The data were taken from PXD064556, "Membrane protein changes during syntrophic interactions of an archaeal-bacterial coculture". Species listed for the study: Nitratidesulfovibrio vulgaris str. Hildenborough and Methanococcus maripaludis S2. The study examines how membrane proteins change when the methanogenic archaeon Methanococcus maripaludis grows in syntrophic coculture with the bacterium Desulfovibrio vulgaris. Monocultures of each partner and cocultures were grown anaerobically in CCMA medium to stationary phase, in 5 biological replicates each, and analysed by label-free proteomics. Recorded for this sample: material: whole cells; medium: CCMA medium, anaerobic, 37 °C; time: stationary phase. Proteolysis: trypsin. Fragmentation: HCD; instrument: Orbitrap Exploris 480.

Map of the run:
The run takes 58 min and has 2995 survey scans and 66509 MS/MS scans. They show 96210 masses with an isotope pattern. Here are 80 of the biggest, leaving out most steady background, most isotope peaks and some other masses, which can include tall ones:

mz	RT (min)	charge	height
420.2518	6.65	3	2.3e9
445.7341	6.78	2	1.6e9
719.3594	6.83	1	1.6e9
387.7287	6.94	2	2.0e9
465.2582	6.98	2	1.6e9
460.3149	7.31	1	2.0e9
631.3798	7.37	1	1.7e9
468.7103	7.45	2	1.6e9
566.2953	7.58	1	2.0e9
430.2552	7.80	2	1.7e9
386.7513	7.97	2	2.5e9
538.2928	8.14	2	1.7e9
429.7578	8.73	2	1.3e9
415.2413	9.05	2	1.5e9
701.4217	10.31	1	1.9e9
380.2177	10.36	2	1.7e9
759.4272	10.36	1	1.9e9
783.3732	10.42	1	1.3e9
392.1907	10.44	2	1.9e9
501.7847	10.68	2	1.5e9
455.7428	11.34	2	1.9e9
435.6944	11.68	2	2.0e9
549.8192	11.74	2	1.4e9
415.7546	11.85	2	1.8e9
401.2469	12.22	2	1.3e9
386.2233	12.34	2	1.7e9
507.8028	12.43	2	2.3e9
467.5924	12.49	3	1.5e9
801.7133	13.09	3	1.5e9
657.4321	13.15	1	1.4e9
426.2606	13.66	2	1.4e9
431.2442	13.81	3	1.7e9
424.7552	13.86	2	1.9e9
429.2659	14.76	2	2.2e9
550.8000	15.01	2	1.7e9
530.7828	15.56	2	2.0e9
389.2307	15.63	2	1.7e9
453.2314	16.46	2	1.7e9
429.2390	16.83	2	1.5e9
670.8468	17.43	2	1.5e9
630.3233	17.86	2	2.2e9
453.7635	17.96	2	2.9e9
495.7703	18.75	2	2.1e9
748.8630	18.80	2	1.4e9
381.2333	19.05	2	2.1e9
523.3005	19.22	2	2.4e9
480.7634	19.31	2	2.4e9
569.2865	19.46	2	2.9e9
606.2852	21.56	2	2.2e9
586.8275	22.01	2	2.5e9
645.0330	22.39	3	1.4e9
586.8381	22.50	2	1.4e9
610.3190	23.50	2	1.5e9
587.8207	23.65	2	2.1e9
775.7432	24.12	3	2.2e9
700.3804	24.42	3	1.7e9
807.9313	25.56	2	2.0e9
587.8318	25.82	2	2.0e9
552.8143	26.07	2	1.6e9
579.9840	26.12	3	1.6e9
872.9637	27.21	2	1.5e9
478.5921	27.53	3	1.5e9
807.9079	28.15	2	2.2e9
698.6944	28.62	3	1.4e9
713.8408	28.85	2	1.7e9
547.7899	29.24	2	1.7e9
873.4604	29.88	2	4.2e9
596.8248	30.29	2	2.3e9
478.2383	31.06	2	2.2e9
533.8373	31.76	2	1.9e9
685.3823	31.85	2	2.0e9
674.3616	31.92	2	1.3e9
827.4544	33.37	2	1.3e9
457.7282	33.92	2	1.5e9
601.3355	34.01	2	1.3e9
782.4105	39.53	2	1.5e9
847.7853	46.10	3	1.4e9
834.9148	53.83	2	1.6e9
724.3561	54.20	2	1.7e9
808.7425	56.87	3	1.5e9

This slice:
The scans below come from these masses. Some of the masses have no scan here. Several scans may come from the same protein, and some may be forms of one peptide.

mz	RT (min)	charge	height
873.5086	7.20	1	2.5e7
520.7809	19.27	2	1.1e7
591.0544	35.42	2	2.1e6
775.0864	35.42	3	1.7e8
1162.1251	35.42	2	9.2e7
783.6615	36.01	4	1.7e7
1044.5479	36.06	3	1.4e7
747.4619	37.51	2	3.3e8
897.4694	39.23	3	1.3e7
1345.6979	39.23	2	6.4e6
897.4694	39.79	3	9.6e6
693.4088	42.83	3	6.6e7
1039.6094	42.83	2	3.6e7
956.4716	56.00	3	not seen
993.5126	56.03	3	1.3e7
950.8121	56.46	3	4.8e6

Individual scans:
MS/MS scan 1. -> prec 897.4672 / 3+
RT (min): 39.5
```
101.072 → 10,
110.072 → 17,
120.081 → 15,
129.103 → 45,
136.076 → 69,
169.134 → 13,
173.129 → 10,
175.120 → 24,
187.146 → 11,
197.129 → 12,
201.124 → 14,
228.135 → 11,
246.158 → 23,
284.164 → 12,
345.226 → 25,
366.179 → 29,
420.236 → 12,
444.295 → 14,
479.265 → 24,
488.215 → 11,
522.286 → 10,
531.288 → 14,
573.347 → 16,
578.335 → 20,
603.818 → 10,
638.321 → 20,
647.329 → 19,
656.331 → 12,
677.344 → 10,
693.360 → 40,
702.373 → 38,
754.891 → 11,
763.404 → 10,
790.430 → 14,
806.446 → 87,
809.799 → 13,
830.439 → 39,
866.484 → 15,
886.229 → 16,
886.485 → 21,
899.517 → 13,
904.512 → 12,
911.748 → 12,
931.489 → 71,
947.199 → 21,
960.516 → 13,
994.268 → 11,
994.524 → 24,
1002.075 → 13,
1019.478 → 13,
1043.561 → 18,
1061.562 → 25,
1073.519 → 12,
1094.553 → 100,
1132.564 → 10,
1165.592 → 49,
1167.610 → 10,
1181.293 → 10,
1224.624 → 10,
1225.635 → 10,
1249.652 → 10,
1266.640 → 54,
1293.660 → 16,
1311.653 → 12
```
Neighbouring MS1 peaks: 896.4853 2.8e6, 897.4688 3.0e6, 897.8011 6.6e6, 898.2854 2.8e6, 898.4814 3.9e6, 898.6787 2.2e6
Putative peptide: DIHIVDLPGTYSLTAYTQEEVVAR, 99%
Fragment annotation:
- immonium Q, 101.072
- immonium H, 110.072
- immonium Y, 136.076
- y1, 175.120
- a2, 201.124
- y2, 246.158
- y3, 345.226
- b3, 366.179
- y4, 444.295
- b4, 479.265
- b10-H2O 2+, 522.286
- b10 2+, 531.288
- y5, 573.347
- b5, 578.335
- b11-H2O 2+, 603.818
- b12-H2O 2+, 647.329
- b12 2+, 656.331
- b6, 693.360
- y6, 702.373
- b14 2+, 763.404
- b7, 806.446
- y7, 830.439
- y8, 931.489
- b9, 960.516
- b10-H2O, 1043.561
- b10, 1061.562
- y9, 1094.553
- y10, 1165.592
- b11, 1224.624
- b11 iso1, 1225.635
- y11, 1266.640
- b12-H2O, 1293.660
- b12, 1311.653

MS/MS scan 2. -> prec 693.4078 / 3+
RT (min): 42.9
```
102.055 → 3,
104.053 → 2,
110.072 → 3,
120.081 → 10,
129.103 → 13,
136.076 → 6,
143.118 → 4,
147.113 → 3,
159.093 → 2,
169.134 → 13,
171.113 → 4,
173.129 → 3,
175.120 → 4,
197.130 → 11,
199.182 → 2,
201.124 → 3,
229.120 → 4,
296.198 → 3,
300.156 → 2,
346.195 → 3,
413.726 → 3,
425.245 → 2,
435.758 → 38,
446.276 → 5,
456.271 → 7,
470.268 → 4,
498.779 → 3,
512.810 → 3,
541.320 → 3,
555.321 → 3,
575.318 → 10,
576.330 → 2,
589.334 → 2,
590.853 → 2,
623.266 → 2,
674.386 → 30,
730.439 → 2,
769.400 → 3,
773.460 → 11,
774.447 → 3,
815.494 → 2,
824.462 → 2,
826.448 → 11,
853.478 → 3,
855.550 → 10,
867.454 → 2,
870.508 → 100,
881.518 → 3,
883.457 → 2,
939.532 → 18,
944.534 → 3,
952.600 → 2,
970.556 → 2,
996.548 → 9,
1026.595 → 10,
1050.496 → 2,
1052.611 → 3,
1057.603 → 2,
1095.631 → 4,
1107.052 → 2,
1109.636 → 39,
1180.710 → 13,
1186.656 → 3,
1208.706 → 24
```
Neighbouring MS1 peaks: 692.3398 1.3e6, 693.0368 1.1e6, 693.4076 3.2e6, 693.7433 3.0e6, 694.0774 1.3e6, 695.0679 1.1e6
Putative peptide: IDAERLAGLLGVPVVETVAR, 99%
Fragment annotation:
- immonium E, 102.055
- internal GL-CO, 143.118
- internal VP-CO, 169.134
- internal GL, 171.113
- y1, 175.120
- internal VP, 197.130
- a2, 201.124
- b2, 229.120
- internal VPV, 296.198
- b3, 300.156
- b8 2+, 413.726
- y8 2+, 435.758
- y4, 446.276
- b9 2+, 470.268
- b11 2+, 555.321
- y5, 575.318
- y6, 674.386
- y7, 773.460
- b8, 826.448
- y8-NH3, 853.478
- y8, 870.508
- y17-NH3 2+, 881.518
- b9, 939.532
- y10, 1026.595
- b10, 1052.611
- b11, 1109.636
- a12, 1180.710
- b12, 1208.706

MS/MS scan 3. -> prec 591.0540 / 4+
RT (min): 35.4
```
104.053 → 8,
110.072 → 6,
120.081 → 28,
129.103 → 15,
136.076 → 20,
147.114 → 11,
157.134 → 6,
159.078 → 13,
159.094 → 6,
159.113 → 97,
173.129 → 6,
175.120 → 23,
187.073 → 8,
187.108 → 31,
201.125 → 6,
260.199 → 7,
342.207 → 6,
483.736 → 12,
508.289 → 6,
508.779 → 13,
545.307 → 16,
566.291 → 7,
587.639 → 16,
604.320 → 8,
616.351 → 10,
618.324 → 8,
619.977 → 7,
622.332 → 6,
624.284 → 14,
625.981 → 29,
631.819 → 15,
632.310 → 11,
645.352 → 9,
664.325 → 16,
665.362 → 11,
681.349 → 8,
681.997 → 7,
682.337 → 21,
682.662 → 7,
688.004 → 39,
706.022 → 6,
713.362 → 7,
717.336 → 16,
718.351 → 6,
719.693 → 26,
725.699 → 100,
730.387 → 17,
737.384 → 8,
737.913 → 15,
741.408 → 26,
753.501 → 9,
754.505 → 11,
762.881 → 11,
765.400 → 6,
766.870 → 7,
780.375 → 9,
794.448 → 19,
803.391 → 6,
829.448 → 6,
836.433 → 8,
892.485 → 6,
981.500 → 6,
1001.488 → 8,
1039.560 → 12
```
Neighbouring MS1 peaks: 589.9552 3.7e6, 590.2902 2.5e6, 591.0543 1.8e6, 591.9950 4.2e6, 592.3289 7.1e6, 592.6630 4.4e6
Putative peptide: SVLADDRPDVVIDVVNAGALER, carrying a potassium ion in place of a proton (+37.956 Da) at an undetermined site, 90%
Fragment annotation:
- internal AD-CO, 159.078
- a2, 159.113
- y1, 175.120
- internal AD, 187.073
- b2, 187.108
- y5, 545.307
- y16 3+, 587.639
- y17 3+, 625.981
- y18 3+, 664.325
- y19 3+, 688.004
- y7-NH3, 713.362
- b13 2+, 717.336
- y20 3+, 725.699
- y7, 730.387
- b14 2+, 766.870
- y8, 829.448
- b8-H2O, 836.433

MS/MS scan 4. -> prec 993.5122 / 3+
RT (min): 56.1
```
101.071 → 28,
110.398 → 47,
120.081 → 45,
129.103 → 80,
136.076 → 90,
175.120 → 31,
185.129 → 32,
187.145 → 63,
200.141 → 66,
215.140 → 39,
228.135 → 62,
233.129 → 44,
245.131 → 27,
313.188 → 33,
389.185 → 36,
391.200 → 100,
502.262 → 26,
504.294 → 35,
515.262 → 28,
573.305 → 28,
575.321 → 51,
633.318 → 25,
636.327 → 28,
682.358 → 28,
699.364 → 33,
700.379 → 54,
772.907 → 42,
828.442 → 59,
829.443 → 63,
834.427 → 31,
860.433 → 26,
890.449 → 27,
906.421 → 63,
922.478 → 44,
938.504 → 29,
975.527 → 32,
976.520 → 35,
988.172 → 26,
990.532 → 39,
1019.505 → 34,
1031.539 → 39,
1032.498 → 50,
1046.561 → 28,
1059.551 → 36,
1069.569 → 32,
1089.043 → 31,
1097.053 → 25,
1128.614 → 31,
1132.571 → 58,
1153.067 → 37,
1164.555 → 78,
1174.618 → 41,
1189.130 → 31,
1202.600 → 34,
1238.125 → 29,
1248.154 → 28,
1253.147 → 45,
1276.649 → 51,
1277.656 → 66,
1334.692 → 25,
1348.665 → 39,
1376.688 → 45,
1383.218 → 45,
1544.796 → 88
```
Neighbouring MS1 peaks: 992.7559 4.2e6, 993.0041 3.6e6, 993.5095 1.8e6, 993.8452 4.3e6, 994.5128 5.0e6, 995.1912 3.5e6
Putative peptide: NLYLAVQIMEMGAPVAIGLNMMDEARK, 90%
Fragment annotation:
- immonium Q, 101.071
- y1-H2O, 129.103
- immonium Y, 136.076
- a2, 200.141
- b2, 228.135
- b3, 391.200
- b5, 575.321
- y14 2+, 772.907
- y19 2+, 1032.498
- b9, 1046.561
- y20 2+, 1089.043
- y21 2+, 1153.067
- y10, 1164.555
- y22 2+, 1202.600
- y23 2+, 1238.125
- y11, 1277.656
- y12, 1348.665
- y14, 1544.796

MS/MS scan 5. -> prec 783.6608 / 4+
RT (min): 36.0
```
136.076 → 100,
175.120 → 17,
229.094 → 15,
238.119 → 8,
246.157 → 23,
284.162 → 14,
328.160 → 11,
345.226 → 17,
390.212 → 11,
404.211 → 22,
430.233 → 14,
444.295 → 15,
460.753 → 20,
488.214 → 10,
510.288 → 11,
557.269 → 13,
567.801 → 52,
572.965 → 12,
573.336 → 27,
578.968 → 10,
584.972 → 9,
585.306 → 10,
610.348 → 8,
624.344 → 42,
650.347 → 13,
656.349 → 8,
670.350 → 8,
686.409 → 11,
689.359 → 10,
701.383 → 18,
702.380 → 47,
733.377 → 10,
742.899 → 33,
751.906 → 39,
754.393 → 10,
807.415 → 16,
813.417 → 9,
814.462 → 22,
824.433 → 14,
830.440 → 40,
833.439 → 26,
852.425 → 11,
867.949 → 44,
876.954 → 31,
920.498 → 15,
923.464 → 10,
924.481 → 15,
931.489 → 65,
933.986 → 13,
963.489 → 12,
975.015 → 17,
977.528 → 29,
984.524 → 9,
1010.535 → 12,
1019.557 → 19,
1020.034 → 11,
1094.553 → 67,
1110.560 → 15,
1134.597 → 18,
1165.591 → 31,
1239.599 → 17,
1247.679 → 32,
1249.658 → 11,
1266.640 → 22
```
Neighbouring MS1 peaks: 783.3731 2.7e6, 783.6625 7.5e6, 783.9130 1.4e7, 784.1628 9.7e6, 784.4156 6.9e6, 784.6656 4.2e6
Relative to scan 1, this peptide measures about 441.23 Da heavier. The peaks in common include that scan's y4, y5, y6, y7, y8, y9, y10 and y11. Shifted by that mass, divided by the ion's charge: that scan's b3 to 807.415 (b7 here), b4 to 920.498 (b8 here), b6 to 1134.597 (b10 here), b7 to 1247.679 (b11 here), b10 2+ to 751.906 (b14 2+ here).
Putative peptide: LDGRDIHIVDLPGTYSLTAYTQEEVVAR, 99%
Fragment annotation:
- immonium Y, 136.076
- y1, 175.120
- y2, 246.157
- y3, 345.226
- b7 2+, 404.211
- y4, 444.295
- b8 2+, 460.753
- b9 2+, 510.288
- b5, 557.269
- b10 2+, 567.801
- y5, 573.336
- b16 3+, 584.972
- b16 3+ iso1, 585.306
- b11 2+, 624.344
- b18 3+, 656.349
- b6, 670.350
- b13 2+, 701.383
- y6, 702.380
- b14-H2O 2+, 742.899
- b14 2+, 751.906
- b7, 807.415
- y7-NH3, 813.417
- b15-H2O 2+, 824.433
- y7, 830.440
- b15 2+, 833.439
- b16-H2O 2+, 867.949
- b16 2+, 876.954
- b8, 920.498
- y8, 931.489
- b18-H2O 2+, 975.015
- b19-H2O 2+, 1010.535
- y9, 1094.553
- b10, 1134.597
- y10, 1165.591
- b11, 1247.679
- y11, 1266.640
Probable co-eluting peptide: NNVEFMVADEASLK, 2+, precursor 783.88. Ions: b2 229.094, y7 733.377, y9 963.489, y10 1110.560, y11 1239.599

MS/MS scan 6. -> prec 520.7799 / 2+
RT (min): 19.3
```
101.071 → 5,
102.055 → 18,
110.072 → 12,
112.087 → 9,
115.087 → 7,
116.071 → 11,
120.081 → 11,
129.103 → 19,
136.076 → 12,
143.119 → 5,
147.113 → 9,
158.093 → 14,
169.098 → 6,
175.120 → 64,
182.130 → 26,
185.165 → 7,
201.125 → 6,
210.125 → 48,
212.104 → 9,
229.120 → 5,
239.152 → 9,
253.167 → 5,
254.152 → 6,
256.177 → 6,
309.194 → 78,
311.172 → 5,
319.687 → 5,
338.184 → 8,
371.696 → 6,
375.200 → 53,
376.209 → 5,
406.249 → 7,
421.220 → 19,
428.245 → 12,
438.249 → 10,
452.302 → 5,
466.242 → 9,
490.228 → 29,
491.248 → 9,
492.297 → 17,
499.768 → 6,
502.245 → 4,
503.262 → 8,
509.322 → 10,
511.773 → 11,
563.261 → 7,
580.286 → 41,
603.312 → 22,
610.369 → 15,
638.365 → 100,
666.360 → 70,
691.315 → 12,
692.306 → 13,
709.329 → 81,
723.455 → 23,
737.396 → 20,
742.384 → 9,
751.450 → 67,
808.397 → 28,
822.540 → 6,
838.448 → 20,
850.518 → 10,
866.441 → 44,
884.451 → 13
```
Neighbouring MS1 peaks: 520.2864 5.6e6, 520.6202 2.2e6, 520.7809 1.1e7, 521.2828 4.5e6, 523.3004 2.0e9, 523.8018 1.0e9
Putative peptide: [Gln->pyro-Glu]-QGLRIDAER, 99%
Fragment annotation:
- immonium Q, 101.071
- immonium E, 102.055
- immonium R-NH3, 112.087
- y1-NH3, 158.093
- y1, 175.120
- a3, 254.152
- y6-NH3 2+, 371.696
- y3, 375.200
- b4-NH3, 421.220
- b4, 438.249
- y4, 490.228
- precursor-H2O 2+, 511.773
- y5, 603.312
- b6, 666.360
- b7, 737.396
- y6-NH3, 742.384
- a8, 838.448
- b8, 866.441
Probable co-eluting peptide: VRPVGELVENQYR, 3+, precursor 520.29. Ions: b2 256.177, y2 338.184, b4 452.302, y3 466.242, b5 509.322, y4 580.286, b6 638.365, y5 709.329, b7 751.450, y6 808.397, b8 850.518

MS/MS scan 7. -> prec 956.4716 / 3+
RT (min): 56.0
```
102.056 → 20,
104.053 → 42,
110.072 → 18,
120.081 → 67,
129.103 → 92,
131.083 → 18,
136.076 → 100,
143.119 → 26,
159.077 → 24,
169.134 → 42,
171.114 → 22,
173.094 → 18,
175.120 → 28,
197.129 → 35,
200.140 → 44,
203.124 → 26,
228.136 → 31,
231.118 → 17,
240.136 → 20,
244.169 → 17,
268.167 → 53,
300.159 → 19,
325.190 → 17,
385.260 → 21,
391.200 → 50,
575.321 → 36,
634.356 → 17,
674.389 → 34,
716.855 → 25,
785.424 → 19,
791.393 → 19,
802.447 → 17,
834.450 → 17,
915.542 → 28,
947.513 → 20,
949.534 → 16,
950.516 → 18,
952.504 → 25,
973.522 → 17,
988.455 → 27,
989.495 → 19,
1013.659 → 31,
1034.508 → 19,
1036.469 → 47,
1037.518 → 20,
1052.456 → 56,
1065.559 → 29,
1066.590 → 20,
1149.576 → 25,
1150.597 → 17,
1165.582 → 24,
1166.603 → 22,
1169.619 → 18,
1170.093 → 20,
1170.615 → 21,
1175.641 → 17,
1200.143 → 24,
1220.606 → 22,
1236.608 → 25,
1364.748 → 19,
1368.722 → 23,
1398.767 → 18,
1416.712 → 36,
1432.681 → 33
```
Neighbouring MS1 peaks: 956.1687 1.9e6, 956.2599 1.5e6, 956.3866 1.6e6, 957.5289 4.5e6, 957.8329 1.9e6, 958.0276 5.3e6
Putative peptide: NLYLAVQIMEMGAPVAIGLNM[Oxidation]MDEAR as its M+1 isotope, 40%; NLYLAVQIMEMGAPVAIGLNMM[Oxidation]DEAR as its M+1 isotope, 40%
These differ only in where the modification sits.
Fragment annotation, assuming the first:
- immonium E, 102.056
- immonium M, 104.053
- immonium Y, 136.076
- y1, 175.120
- a2, 200.140
- b2, 228.136
- internal APV, 268.167
- internal GAPV, 325.190
- b3, 391.200
- b5, 575.321
- b6, 674.389
- y13 2+, 716.855
- b7-NH3, 785.424
- b7, 802.447
- b8, 915.542
- y9-CH4SO, 988.455
- y9, 1052.456
- b13-H2O, 1416.712

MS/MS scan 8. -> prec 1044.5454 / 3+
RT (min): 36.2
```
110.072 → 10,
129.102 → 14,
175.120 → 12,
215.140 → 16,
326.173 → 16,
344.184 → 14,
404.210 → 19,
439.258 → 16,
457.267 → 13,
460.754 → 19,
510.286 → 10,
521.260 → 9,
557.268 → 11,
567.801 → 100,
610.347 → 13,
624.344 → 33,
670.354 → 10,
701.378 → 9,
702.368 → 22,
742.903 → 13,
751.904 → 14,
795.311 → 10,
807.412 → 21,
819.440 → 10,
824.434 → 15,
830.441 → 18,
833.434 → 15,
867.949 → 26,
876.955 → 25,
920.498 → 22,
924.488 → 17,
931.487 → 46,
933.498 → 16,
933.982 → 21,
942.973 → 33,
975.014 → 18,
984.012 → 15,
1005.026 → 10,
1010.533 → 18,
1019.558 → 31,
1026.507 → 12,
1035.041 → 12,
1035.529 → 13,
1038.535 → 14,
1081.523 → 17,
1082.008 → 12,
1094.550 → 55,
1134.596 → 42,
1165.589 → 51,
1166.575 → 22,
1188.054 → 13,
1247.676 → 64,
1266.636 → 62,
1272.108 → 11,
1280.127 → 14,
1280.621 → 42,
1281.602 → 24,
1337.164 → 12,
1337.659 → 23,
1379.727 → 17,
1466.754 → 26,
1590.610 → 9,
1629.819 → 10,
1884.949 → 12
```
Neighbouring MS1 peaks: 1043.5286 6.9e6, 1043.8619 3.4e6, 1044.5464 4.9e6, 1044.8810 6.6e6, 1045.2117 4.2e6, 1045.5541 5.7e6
Same neutral mass as scan 5, in a different charge state and at about the same time. Shared peaks include that scan's b15 2+, b16 2+, y1, y7, y8, y9, y10 and y11.
Putative peptide: LDGRDIHIVDLPGTYSLTAYTQEEVVAR, 99%
Fragment annotation:
- immonium H, 110.072
- y1, 175.120
- internal LT, 215.140
- internal DLP, 326.173
- b7 2+, 404.210
- b8 2+, 460.754
- b9 2+, 510.286
- b5, 557.268
- b10 2+, 567.801
- b11 2+, 624.344
- b6, 670.354
- b13 2+, 701.378
- b14-H2O 2+, 742.903
- b14 2+, 751.904
- b7, 807.412
- b15-H2O 2+, 824.434
- y7, 830.441
- b15 2+, 833.434
- b16-H2O 2+, 867.949
- b16 2+, 876.955
- b8, 920.498
- b17-H2O 2+, 924.488
- y8, 931.487
- b17 2+, 933.498
- y17 2+, 942.973
- b18-H2O 2+, 975.014
- b18 2+, 984.012
- b19-H2O 2+, 1010.533
- b9, 1019.558
- precursor-H2O 3+, 1038.535
- y9, 1094.550
- b10, 1134.596
- y10, 1165.589
- b11, 1247.676
- y11, 1266.636
- y24-NH3 2+, 1337.164
- y24-NH3 2+ iso1, 1337.659
- y12, 1379.727
- y13, 1466.754
- y14, 1629.819
- y17, 1884.949

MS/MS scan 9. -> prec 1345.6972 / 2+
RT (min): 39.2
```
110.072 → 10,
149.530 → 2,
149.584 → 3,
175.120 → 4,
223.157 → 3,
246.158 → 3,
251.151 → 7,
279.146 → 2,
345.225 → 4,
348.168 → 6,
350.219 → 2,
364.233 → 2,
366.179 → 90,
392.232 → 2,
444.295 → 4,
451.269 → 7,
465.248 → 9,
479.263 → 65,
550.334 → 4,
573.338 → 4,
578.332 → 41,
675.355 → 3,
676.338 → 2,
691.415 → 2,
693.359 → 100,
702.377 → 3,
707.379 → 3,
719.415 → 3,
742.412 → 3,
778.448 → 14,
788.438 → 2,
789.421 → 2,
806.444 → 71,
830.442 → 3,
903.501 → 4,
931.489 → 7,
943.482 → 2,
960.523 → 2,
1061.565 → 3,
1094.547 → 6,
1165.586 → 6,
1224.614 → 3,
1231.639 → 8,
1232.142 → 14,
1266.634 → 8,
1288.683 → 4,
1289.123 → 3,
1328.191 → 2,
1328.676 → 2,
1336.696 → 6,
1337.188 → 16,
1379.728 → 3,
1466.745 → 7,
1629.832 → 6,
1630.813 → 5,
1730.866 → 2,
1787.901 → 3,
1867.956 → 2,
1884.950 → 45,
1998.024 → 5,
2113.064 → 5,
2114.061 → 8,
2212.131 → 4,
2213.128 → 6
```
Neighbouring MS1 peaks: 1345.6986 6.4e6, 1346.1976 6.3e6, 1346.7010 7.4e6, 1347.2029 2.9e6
Same neutral mass as scan 1, at another charge and at about the same time. The peaks in common include scan 1's y4, y5, y6, y7, y8, y9, y10 and y11.
Putative peptide: DIHIVDLPGTYSLTAYTQEEVVAR, 99%
Fragment annotation:
- immonium H, 110.072
- y1, 175.120
- internal IH-CO, 223.157
- y2, 246.158
- internal IH, 251.151
- y3, 345.225
- b3-H2O, 348.168
- internal HIV, 350.219
- internal IHI, 364.233
- b3, 366.179
- y4, 444.295
- a4, 451.269
- internal HIVD, 465.248
- b4, 479.263
- a5, 550.334
- y5, 573.338
- b5, 578.332
- b6-H2O, 675.355
- b6, 693.359
- y6, 702.377
- a7, 778.448
- b7-H2O, 788.438
- b7, 806.444
- y7, 830.442
- b8, 903.501
- y8, 931.489
- b9, 960.523
- b10, 1061.565
- y9, 1094.547
- y10, 1165.586
- b11, 1224.614
- y22 2+, 1231.639
- y22 2+ iso1, 1232.142
- y11, 1266.634
- precursor-H2O 2+, 1336.696
- precursor-NH3 2+, 1337.188
- y12, 1379.728
- y13, 1466.745
- y14, 1629.832
- y15, 1730.866
- y16, 1787.901
- y17, 1884.950
- y18, 1998.024
- y19, 2113.064
- y19 iso1, 2114.061
- y20, 2212.131
- y20 iso1, 2213.128

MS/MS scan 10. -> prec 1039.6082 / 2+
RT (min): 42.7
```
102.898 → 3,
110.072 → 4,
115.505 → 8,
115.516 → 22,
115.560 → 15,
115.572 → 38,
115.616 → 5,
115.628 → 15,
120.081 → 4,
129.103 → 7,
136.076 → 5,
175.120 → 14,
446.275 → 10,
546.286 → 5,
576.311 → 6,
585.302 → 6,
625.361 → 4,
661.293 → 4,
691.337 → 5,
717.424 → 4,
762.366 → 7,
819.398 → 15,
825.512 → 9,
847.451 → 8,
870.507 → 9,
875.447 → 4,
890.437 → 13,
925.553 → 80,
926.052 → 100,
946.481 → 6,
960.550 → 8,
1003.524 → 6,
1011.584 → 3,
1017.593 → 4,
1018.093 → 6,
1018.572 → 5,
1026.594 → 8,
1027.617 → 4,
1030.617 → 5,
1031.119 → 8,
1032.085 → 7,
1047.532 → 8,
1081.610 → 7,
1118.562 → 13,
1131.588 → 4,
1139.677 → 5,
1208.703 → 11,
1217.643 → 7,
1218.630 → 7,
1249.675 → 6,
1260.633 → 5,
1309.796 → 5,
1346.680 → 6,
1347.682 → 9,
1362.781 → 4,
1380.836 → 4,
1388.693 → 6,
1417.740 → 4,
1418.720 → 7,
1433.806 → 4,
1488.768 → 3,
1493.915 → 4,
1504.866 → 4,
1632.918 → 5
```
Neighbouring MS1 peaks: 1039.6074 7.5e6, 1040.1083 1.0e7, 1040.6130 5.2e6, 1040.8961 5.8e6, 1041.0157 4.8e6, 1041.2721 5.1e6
Same neutral mass as scan 2, at another charge and at about the same time. Shared peaks include that scan's b12, y1, y4, y8 and y10.
Putative peptide: IDAERLAGLLGVPVVETVAR, 99%
Fragment annotation:
- y1, 175.120
- y4, 446.275
- b5, 585.302
- internal PVVETV, 625.361
- y16 2+, 825.512
- y8, 870.507
- y18 2+, 925.553
- y18 2+ iso1, 926.052
- y10, 1026.594
- precursor-H2O 2+, 1030.617
- precursor-H2O 2+ iso1, 1031.119
- y11, 1139.677
- b12, 1208.703
- y13, 1309.796
- y14, 1380.836
- y15, 1493.915
- b16, 1632.918

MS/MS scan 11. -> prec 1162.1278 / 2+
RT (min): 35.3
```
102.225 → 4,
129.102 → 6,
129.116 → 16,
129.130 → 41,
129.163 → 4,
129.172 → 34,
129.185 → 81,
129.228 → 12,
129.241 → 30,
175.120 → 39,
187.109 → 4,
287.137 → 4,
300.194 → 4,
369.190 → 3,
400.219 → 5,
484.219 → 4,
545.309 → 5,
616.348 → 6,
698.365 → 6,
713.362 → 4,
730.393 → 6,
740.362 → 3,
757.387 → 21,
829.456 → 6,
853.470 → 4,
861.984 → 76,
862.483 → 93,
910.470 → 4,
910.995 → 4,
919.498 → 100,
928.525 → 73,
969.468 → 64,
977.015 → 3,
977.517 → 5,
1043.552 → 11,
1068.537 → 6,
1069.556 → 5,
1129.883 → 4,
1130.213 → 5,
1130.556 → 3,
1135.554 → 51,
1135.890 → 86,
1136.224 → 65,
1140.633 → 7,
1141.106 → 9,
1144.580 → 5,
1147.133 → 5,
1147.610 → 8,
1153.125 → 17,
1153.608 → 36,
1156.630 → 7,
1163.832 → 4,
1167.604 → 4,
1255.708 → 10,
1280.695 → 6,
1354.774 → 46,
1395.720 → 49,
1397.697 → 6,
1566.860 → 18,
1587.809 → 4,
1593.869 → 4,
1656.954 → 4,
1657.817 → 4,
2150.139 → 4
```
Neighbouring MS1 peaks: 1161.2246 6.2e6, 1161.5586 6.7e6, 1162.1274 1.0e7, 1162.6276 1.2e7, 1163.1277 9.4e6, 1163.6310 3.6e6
Against scan 3, the neutral mass is about 37.95 Da lighter. Shared peaks include that scan's b2, y1, y5, y7 and y8. Shifted by that mass, divided by the ion's charge: scan 3's b13 2+ to 698.365.
Putative peptide: SVLADDRPDVVIDVVNAGALER, 99%
Fragment annotation:
- immonium R, 129.116
- y1, 175.120
- b2, 187.109
- y2-NH3, 287.137
- b3, 300.194
- internal DRP, 369.190
- y3-NH3, 400.219
- internal DDRP, 484.219
- y5, 545.309
- y6, 616.348
- b13 2+, 698.365
- y7-NH3, 713.362
- y7, 730.393
- b7-NH3, 740.362
- b7, 757.387
- y8, 829.456
- y16-NH3 2+, 853.470
- y16 2+, 861.984
- y16 2+ iso1, 862.483
- y17-NH3 2+, 910.995
- y17 2+, 919.498
- y9, 928.525
- b9, 969.468
- y18 2+, 977.015
- y18 2+ iso1, 977.517
- y10, 1043.552
- b10, 1068.537
- precursor-H2O 2+, 1153.125
- precursor-NH3 2+, 1153.608
- y11, 1156.630
- b11, 1167.604
- y12, 1255.708
- b12, 1280.695
- y13, 1354.774
- b13, 1395.720
- y15, 1566.860
- b15, 1593.869

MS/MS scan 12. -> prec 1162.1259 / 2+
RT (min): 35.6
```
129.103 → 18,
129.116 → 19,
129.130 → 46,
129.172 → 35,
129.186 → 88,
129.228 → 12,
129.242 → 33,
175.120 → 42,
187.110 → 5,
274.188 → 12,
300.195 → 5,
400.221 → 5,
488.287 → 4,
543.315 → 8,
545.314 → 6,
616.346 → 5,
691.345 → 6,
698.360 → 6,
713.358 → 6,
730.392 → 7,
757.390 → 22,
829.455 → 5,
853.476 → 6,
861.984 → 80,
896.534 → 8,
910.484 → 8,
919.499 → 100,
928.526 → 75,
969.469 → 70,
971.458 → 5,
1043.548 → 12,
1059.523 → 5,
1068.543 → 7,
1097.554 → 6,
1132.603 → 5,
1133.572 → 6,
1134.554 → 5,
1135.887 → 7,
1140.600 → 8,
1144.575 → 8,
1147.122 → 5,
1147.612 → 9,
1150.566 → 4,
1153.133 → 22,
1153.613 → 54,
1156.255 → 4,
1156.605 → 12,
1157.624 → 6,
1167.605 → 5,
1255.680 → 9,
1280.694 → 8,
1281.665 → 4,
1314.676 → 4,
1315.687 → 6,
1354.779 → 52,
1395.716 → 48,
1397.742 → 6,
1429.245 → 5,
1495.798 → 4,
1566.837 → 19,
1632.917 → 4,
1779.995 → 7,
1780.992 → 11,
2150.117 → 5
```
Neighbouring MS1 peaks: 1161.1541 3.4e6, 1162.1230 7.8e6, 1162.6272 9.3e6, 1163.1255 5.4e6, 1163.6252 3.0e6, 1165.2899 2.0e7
Same precursor as scan 11 and at about the same time. The peaks in common include scan 11's y7, y8, y9, y10, y13, y15, y16 2+ and y17 2+.
Putative peptide: SVLADDRPDVVIDVVNAGALER, 99%
Fragment annotation:
- immonium R, 129.116
- y1, 175.120
- b2, 187.110
- b3, 300.195
- y3-NH3, 400.221
- y4, 488.287
- y5, 545.314
- y6, 616.346
- b13 2+, 698.360
- y7-NH3, 713.358
- y7, 730.392
- b7, 757.390
- y8, 829.455
- y16-NH3 2+, 853.476
- y16 2+, 861.984
- y17-H2O 2+, 910.484
- y17 2+, 919.499
- y9, 928.526
- b9, 969.469
- y10, 1043.548
- b10, 1068.543
- b11-NH3, 1150.566
- precursor-H2O 2+, 1153.133
- precursor-NH3 2+, 1153.613
- b11, 1167.605
- b12, 1280.694
- y13, 1354.779
- b13, 1395.716
- y15, 1566.837

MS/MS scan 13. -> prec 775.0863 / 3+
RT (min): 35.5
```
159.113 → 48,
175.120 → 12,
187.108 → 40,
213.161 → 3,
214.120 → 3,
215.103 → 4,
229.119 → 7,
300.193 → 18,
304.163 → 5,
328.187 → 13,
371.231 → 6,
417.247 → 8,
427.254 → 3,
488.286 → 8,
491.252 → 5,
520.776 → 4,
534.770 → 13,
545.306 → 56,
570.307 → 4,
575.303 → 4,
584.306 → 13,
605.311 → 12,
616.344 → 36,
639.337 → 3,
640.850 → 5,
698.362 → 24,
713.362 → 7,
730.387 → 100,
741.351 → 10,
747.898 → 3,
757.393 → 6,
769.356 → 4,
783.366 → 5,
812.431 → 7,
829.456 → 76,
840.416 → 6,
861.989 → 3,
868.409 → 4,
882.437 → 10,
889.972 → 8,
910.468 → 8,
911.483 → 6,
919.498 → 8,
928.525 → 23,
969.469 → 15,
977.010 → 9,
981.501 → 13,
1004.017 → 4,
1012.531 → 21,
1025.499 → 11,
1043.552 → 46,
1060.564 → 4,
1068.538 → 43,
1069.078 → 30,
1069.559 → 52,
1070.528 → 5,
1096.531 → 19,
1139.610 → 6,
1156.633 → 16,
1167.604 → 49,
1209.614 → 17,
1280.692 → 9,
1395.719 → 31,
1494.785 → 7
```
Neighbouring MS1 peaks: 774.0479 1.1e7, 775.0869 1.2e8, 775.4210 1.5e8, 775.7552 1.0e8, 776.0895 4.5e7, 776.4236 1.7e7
Same neutral mass as scan 12, in a different charge state and at about the same time. Shared peaks include that scan's y5, y6, y7, y8, y9, y10, y16 2+ and y17 2+.
Putative peptide: SVLADDRPDVVIDVVNAGALER, 99%
Fragment annotation:
- a2, 159.113
- y1, 175.120
- b2, 187.108
- internal VL, 213.161
- internal VN, 214.120
- internal DV, 215.103
- internal ID, 229.119
- b3, 300.193
- y2, 304.163
- internal VID, 328.187
- b4, 371.231
- y3, 417.247
- internal DVVI, 427.254
- y4, 488.286
- b10 2+, 534.770
- y5, 545.306
- y11-NH3 2+, 570.307
- b11-H2O 2+, 575.303
- b11 2+, 584.306
- y6, 616.344
- internal PDVVID, 639.337
- b12 2+, 640.850
- b13 2+, 698.362
- y7-NH3, 713.362
- y7, 730.387
- b14 2+, 747.898
- b7, 757.393
- y8-NH3, 812.431
- y8, 829.456
- y16 2+, 861.989
- b17 2+, 889.972
- y17 2+, 919.498
- y9, 928.525
- b9, 969.469
- y18 2+, 977.010
- y19-NH3 2+, 1004.017
- y19 2+, 1012.531
- y10, 1043.552
- y20-NH3 2+, 1060.564
- b10, 1068.538
- y20 2+, 1069.078
- y11-NH3, 1139.610
- y11, 1156.633
- b11, 1167.604
- b12, 1280.692
- b13, 1395.719
- b14, 1494.785

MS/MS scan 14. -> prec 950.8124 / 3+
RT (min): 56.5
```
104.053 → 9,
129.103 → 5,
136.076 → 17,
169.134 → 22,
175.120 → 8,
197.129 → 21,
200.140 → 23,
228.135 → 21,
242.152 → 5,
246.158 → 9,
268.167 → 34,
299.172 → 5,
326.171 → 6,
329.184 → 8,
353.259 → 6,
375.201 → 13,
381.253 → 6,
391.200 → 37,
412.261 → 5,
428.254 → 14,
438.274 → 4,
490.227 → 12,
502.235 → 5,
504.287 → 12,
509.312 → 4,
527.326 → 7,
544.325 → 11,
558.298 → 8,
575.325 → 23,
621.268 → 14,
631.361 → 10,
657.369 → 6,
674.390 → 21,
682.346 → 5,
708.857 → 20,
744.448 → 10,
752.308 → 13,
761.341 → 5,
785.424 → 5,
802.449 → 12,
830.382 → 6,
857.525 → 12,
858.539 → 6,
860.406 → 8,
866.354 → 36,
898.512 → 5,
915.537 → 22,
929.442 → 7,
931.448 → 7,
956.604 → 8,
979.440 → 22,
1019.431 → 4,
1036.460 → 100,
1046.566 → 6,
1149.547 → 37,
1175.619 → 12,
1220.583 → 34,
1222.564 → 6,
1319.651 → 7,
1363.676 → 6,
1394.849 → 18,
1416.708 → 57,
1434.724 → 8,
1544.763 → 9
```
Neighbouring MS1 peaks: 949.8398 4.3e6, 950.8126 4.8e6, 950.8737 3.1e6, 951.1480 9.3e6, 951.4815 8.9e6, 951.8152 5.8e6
Against scan 4, this peptide measures about 128.10 Da lighter. Shared peaks include scan 4's b2, b3, b5 and b9. Shifted by that mass, divided by the ion's charge: that scan's y10 to 1036.460 (y9 here), y11 to 1149.547 (y10 here), y12 to 1220.583 (y11 here), y14 to 1416.708 (y13 here), y14 2+ to 708.857 (y13 2+ here).
Putative peptide: NLYLAVQIMEMGAPVAIGLNMMDEAR, 99%
Fragment annotation:
- immonium M, 104.053
- immonium Y, 136.076
- internal PV-CO, 169.134
- y1, 175.120
- internal PV, 197.129
- a2, 200.140
- b2, 228.135
- internal QI, 242.152
- y2, 246.158
- internal APV, 268.167
- internal AVQ, 299.172
- y3, 375.201
- internal PVAI, 381.253
- b3, 391.200
- internal LAVQ, 412.261
- internal PVAIG, 438.274
- y4, 490.227
- internal QIME, 502.235
- b4, 504.287
- b5-NH3, 558.298
- b5, 575.325
- y5, 621.268
- b6-NH3, 657.369
- b6, 674.390
- y13 2+, 708.857
- y6, 752.308
- b7-NH3, 785.424
- b7, 802.449
- y7, 866.354
- b8-NH3, 898.512
- b8, 915.537
- y8, 979.440
- y9-NH3, 1019.431
- y9, 1036.460
- b9, 1046.566
- y10, 1149.547
- b10, 1175.619
- y11, 1220.583
- y12, 1319.651
- b12, 1363.676
- y13, 1416.708
- b13, 1434.724
- y15, 1544.763

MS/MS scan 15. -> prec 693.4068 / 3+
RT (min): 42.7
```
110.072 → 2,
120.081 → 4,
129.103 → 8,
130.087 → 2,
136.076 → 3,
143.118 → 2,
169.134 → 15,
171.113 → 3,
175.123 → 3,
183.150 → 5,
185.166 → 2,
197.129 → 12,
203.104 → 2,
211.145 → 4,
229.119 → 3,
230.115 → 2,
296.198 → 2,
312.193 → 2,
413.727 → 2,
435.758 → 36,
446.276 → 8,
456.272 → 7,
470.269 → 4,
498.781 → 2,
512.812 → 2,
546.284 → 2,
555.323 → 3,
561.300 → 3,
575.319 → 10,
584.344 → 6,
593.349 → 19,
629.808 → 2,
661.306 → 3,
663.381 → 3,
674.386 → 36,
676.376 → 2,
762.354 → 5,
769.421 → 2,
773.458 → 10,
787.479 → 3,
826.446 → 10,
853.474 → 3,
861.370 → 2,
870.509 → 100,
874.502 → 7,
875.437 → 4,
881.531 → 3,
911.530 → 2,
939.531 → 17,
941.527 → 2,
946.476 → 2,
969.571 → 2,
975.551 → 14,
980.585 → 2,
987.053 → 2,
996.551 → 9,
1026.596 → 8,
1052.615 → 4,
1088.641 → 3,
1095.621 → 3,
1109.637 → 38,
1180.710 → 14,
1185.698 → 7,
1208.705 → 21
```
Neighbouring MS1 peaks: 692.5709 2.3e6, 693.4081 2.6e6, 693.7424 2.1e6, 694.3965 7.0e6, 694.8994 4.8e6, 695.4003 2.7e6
The same precursor as scan 2 and at about the same time. Recurring here: scan 2's b12, y4, y5, y6, y7, y8, y8 2+ and y10.
Putative peptide: IDAERLAGLLGVPVVETVAR, 99%
Fragment annotation:
- internal GL-CO, 143.118
- internal VP-CO, 169.134
- internal GL, 171.113
- internal VP, 197.129
- b2, 229.119
- internal VPV, 296.198
- b8 2+, 413.727
- y8 2+, 435.758
- y4, 446.276
- b9 2+, 470.269
- b11 2+, 555.323
- y5, 575.319
- y6, 674.386
- b7, 769.421
- y7, 773.458
- b8, 826.446
- y8-NH3, 853.474
- y8, 870.509
- a9, 911.530
- b9, 939.531
- y9, 969.571
- y10, 1026.596
- b10, 1052.615
- b11, 1109.637
- a12, 1180.710
- b12, 1208.705
Probable co-eluting peptide: TTPLTSILDGITR, 2+, precursor 694.40. Ions: b2 203.104, y5 561.300, y8 874.502, y9 975.551, y10 1088.641, y11 1185.698

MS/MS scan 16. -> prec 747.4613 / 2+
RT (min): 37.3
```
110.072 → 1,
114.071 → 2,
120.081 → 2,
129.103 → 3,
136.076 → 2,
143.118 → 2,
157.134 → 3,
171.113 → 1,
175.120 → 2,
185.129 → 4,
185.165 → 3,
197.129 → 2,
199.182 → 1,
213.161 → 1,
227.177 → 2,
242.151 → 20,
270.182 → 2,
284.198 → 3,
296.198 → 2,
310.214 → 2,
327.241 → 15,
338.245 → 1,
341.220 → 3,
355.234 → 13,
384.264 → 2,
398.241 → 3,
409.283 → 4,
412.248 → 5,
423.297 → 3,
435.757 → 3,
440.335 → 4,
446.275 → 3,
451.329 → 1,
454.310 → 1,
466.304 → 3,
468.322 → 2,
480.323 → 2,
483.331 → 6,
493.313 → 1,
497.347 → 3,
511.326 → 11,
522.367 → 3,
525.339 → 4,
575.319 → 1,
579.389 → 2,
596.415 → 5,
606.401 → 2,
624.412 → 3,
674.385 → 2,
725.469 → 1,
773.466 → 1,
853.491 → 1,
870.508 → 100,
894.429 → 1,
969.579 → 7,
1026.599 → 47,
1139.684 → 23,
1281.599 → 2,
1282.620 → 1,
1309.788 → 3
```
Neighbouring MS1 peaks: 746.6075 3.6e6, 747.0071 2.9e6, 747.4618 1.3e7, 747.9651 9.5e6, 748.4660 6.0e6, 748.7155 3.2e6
Relative to scan 15, the neutral mass is about 584.29 Da lighter. The peaks in common include scan 15's y4, y5, y6, y8, y8 2+, y9 and y10. Shifted by that mass: scan 15's b7 to 185.129 (b2 here), b8 to 242.151 (b3 here), b9 to 355.234 (b4 here), b10 to 468.322 (b5 here), b11 to 525.339 (b6 here).
Putative peptide: LAGLLGVPVVETVAR, 99%
Fragment annotation:
- internal GL-CO, 143.118
- a2, 157.134
- internal GL, 171.113
- y1, 175.120
- b2, 185.129
- internal VP, 197.129
- internal LL-CO, 199.182
- internal LL, 227.177
- b3, 242.151
- internal LGV, 270.182
- internal GLL, 284.198
- internal VPV, 296.198
- a4, 327.241
- internal GLLG, 341.220
- b4, 355.234
- y8 2+, 435.757
- y4, 446.275
- b5, 468.322
- a6, 497.347
- b6, 525.339
- y5, 575.319
- a7, 596.415
- b7-H2O, 606.401
- b7, 624.412
- y6, 674.385
- y8, 870.508
- y9, 969.579
- y10, 1026.599
- y11, 1139.684
- y13, 1309.788

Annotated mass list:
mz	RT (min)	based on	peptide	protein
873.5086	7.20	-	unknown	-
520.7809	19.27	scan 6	[Gln->pyro-Glu]-QGLRIDAER	feoB
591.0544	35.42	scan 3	SVLADDRPDVVIDVVNAGALER and a potassium ion in place of a proton (+37.956 Da), position not fixed by the fragments	feoB
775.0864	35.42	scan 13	SVLADDRPDVVIDVVNAGALER	feoB
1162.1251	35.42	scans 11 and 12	SVLADDRPDVVIDVVNAGALER	feoB
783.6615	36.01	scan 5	LDGRDIHIVDLPGTYSLTAYTQEEVVAR	feoB
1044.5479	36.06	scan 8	LDGRDIHIVDLPGTYSLTAYTQEEVVAR	feoB
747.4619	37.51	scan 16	LAGLLGVPVVETVAR	feoB
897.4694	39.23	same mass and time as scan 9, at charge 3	DIHIVDLPGTYSLTAYTQEEVVAR	feoB
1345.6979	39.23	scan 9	DIHIVDLPGTYSLTAYTQEEVVAR	feoB
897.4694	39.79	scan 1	DIHIVDLPGTYSLTAYTQEEVVAR	feoB
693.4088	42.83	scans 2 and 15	IDAERLAGLLGVPVVETVAR	feoB
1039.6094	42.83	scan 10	IDAERLAGLLGVPVVETVAR	feoB
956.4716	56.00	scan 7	NLYLAVQIMEMGAPVAIGLNM[Oxidation]MDEAR as its M+1 isotope (site uncertain)	feoB
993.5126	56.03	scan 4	NLYLAVQIMEMGAPVAIGLNMMDEARK	feoB
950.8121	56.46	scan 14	NLYLAVQIMEMGAPVAIGLNMMDEAR	feoB

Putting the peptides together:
- Scans 1, 2, 3, 4, 5, 6, 7, 8, 9, 10, 11, 12, 13, 14, 15 and 16: 8 peptides of Ferrous iron transport protein B (feoB, Q728N2, Nitratidesulfovibrio vulgaris). These scans cover residues 48-148 of its 732 residues.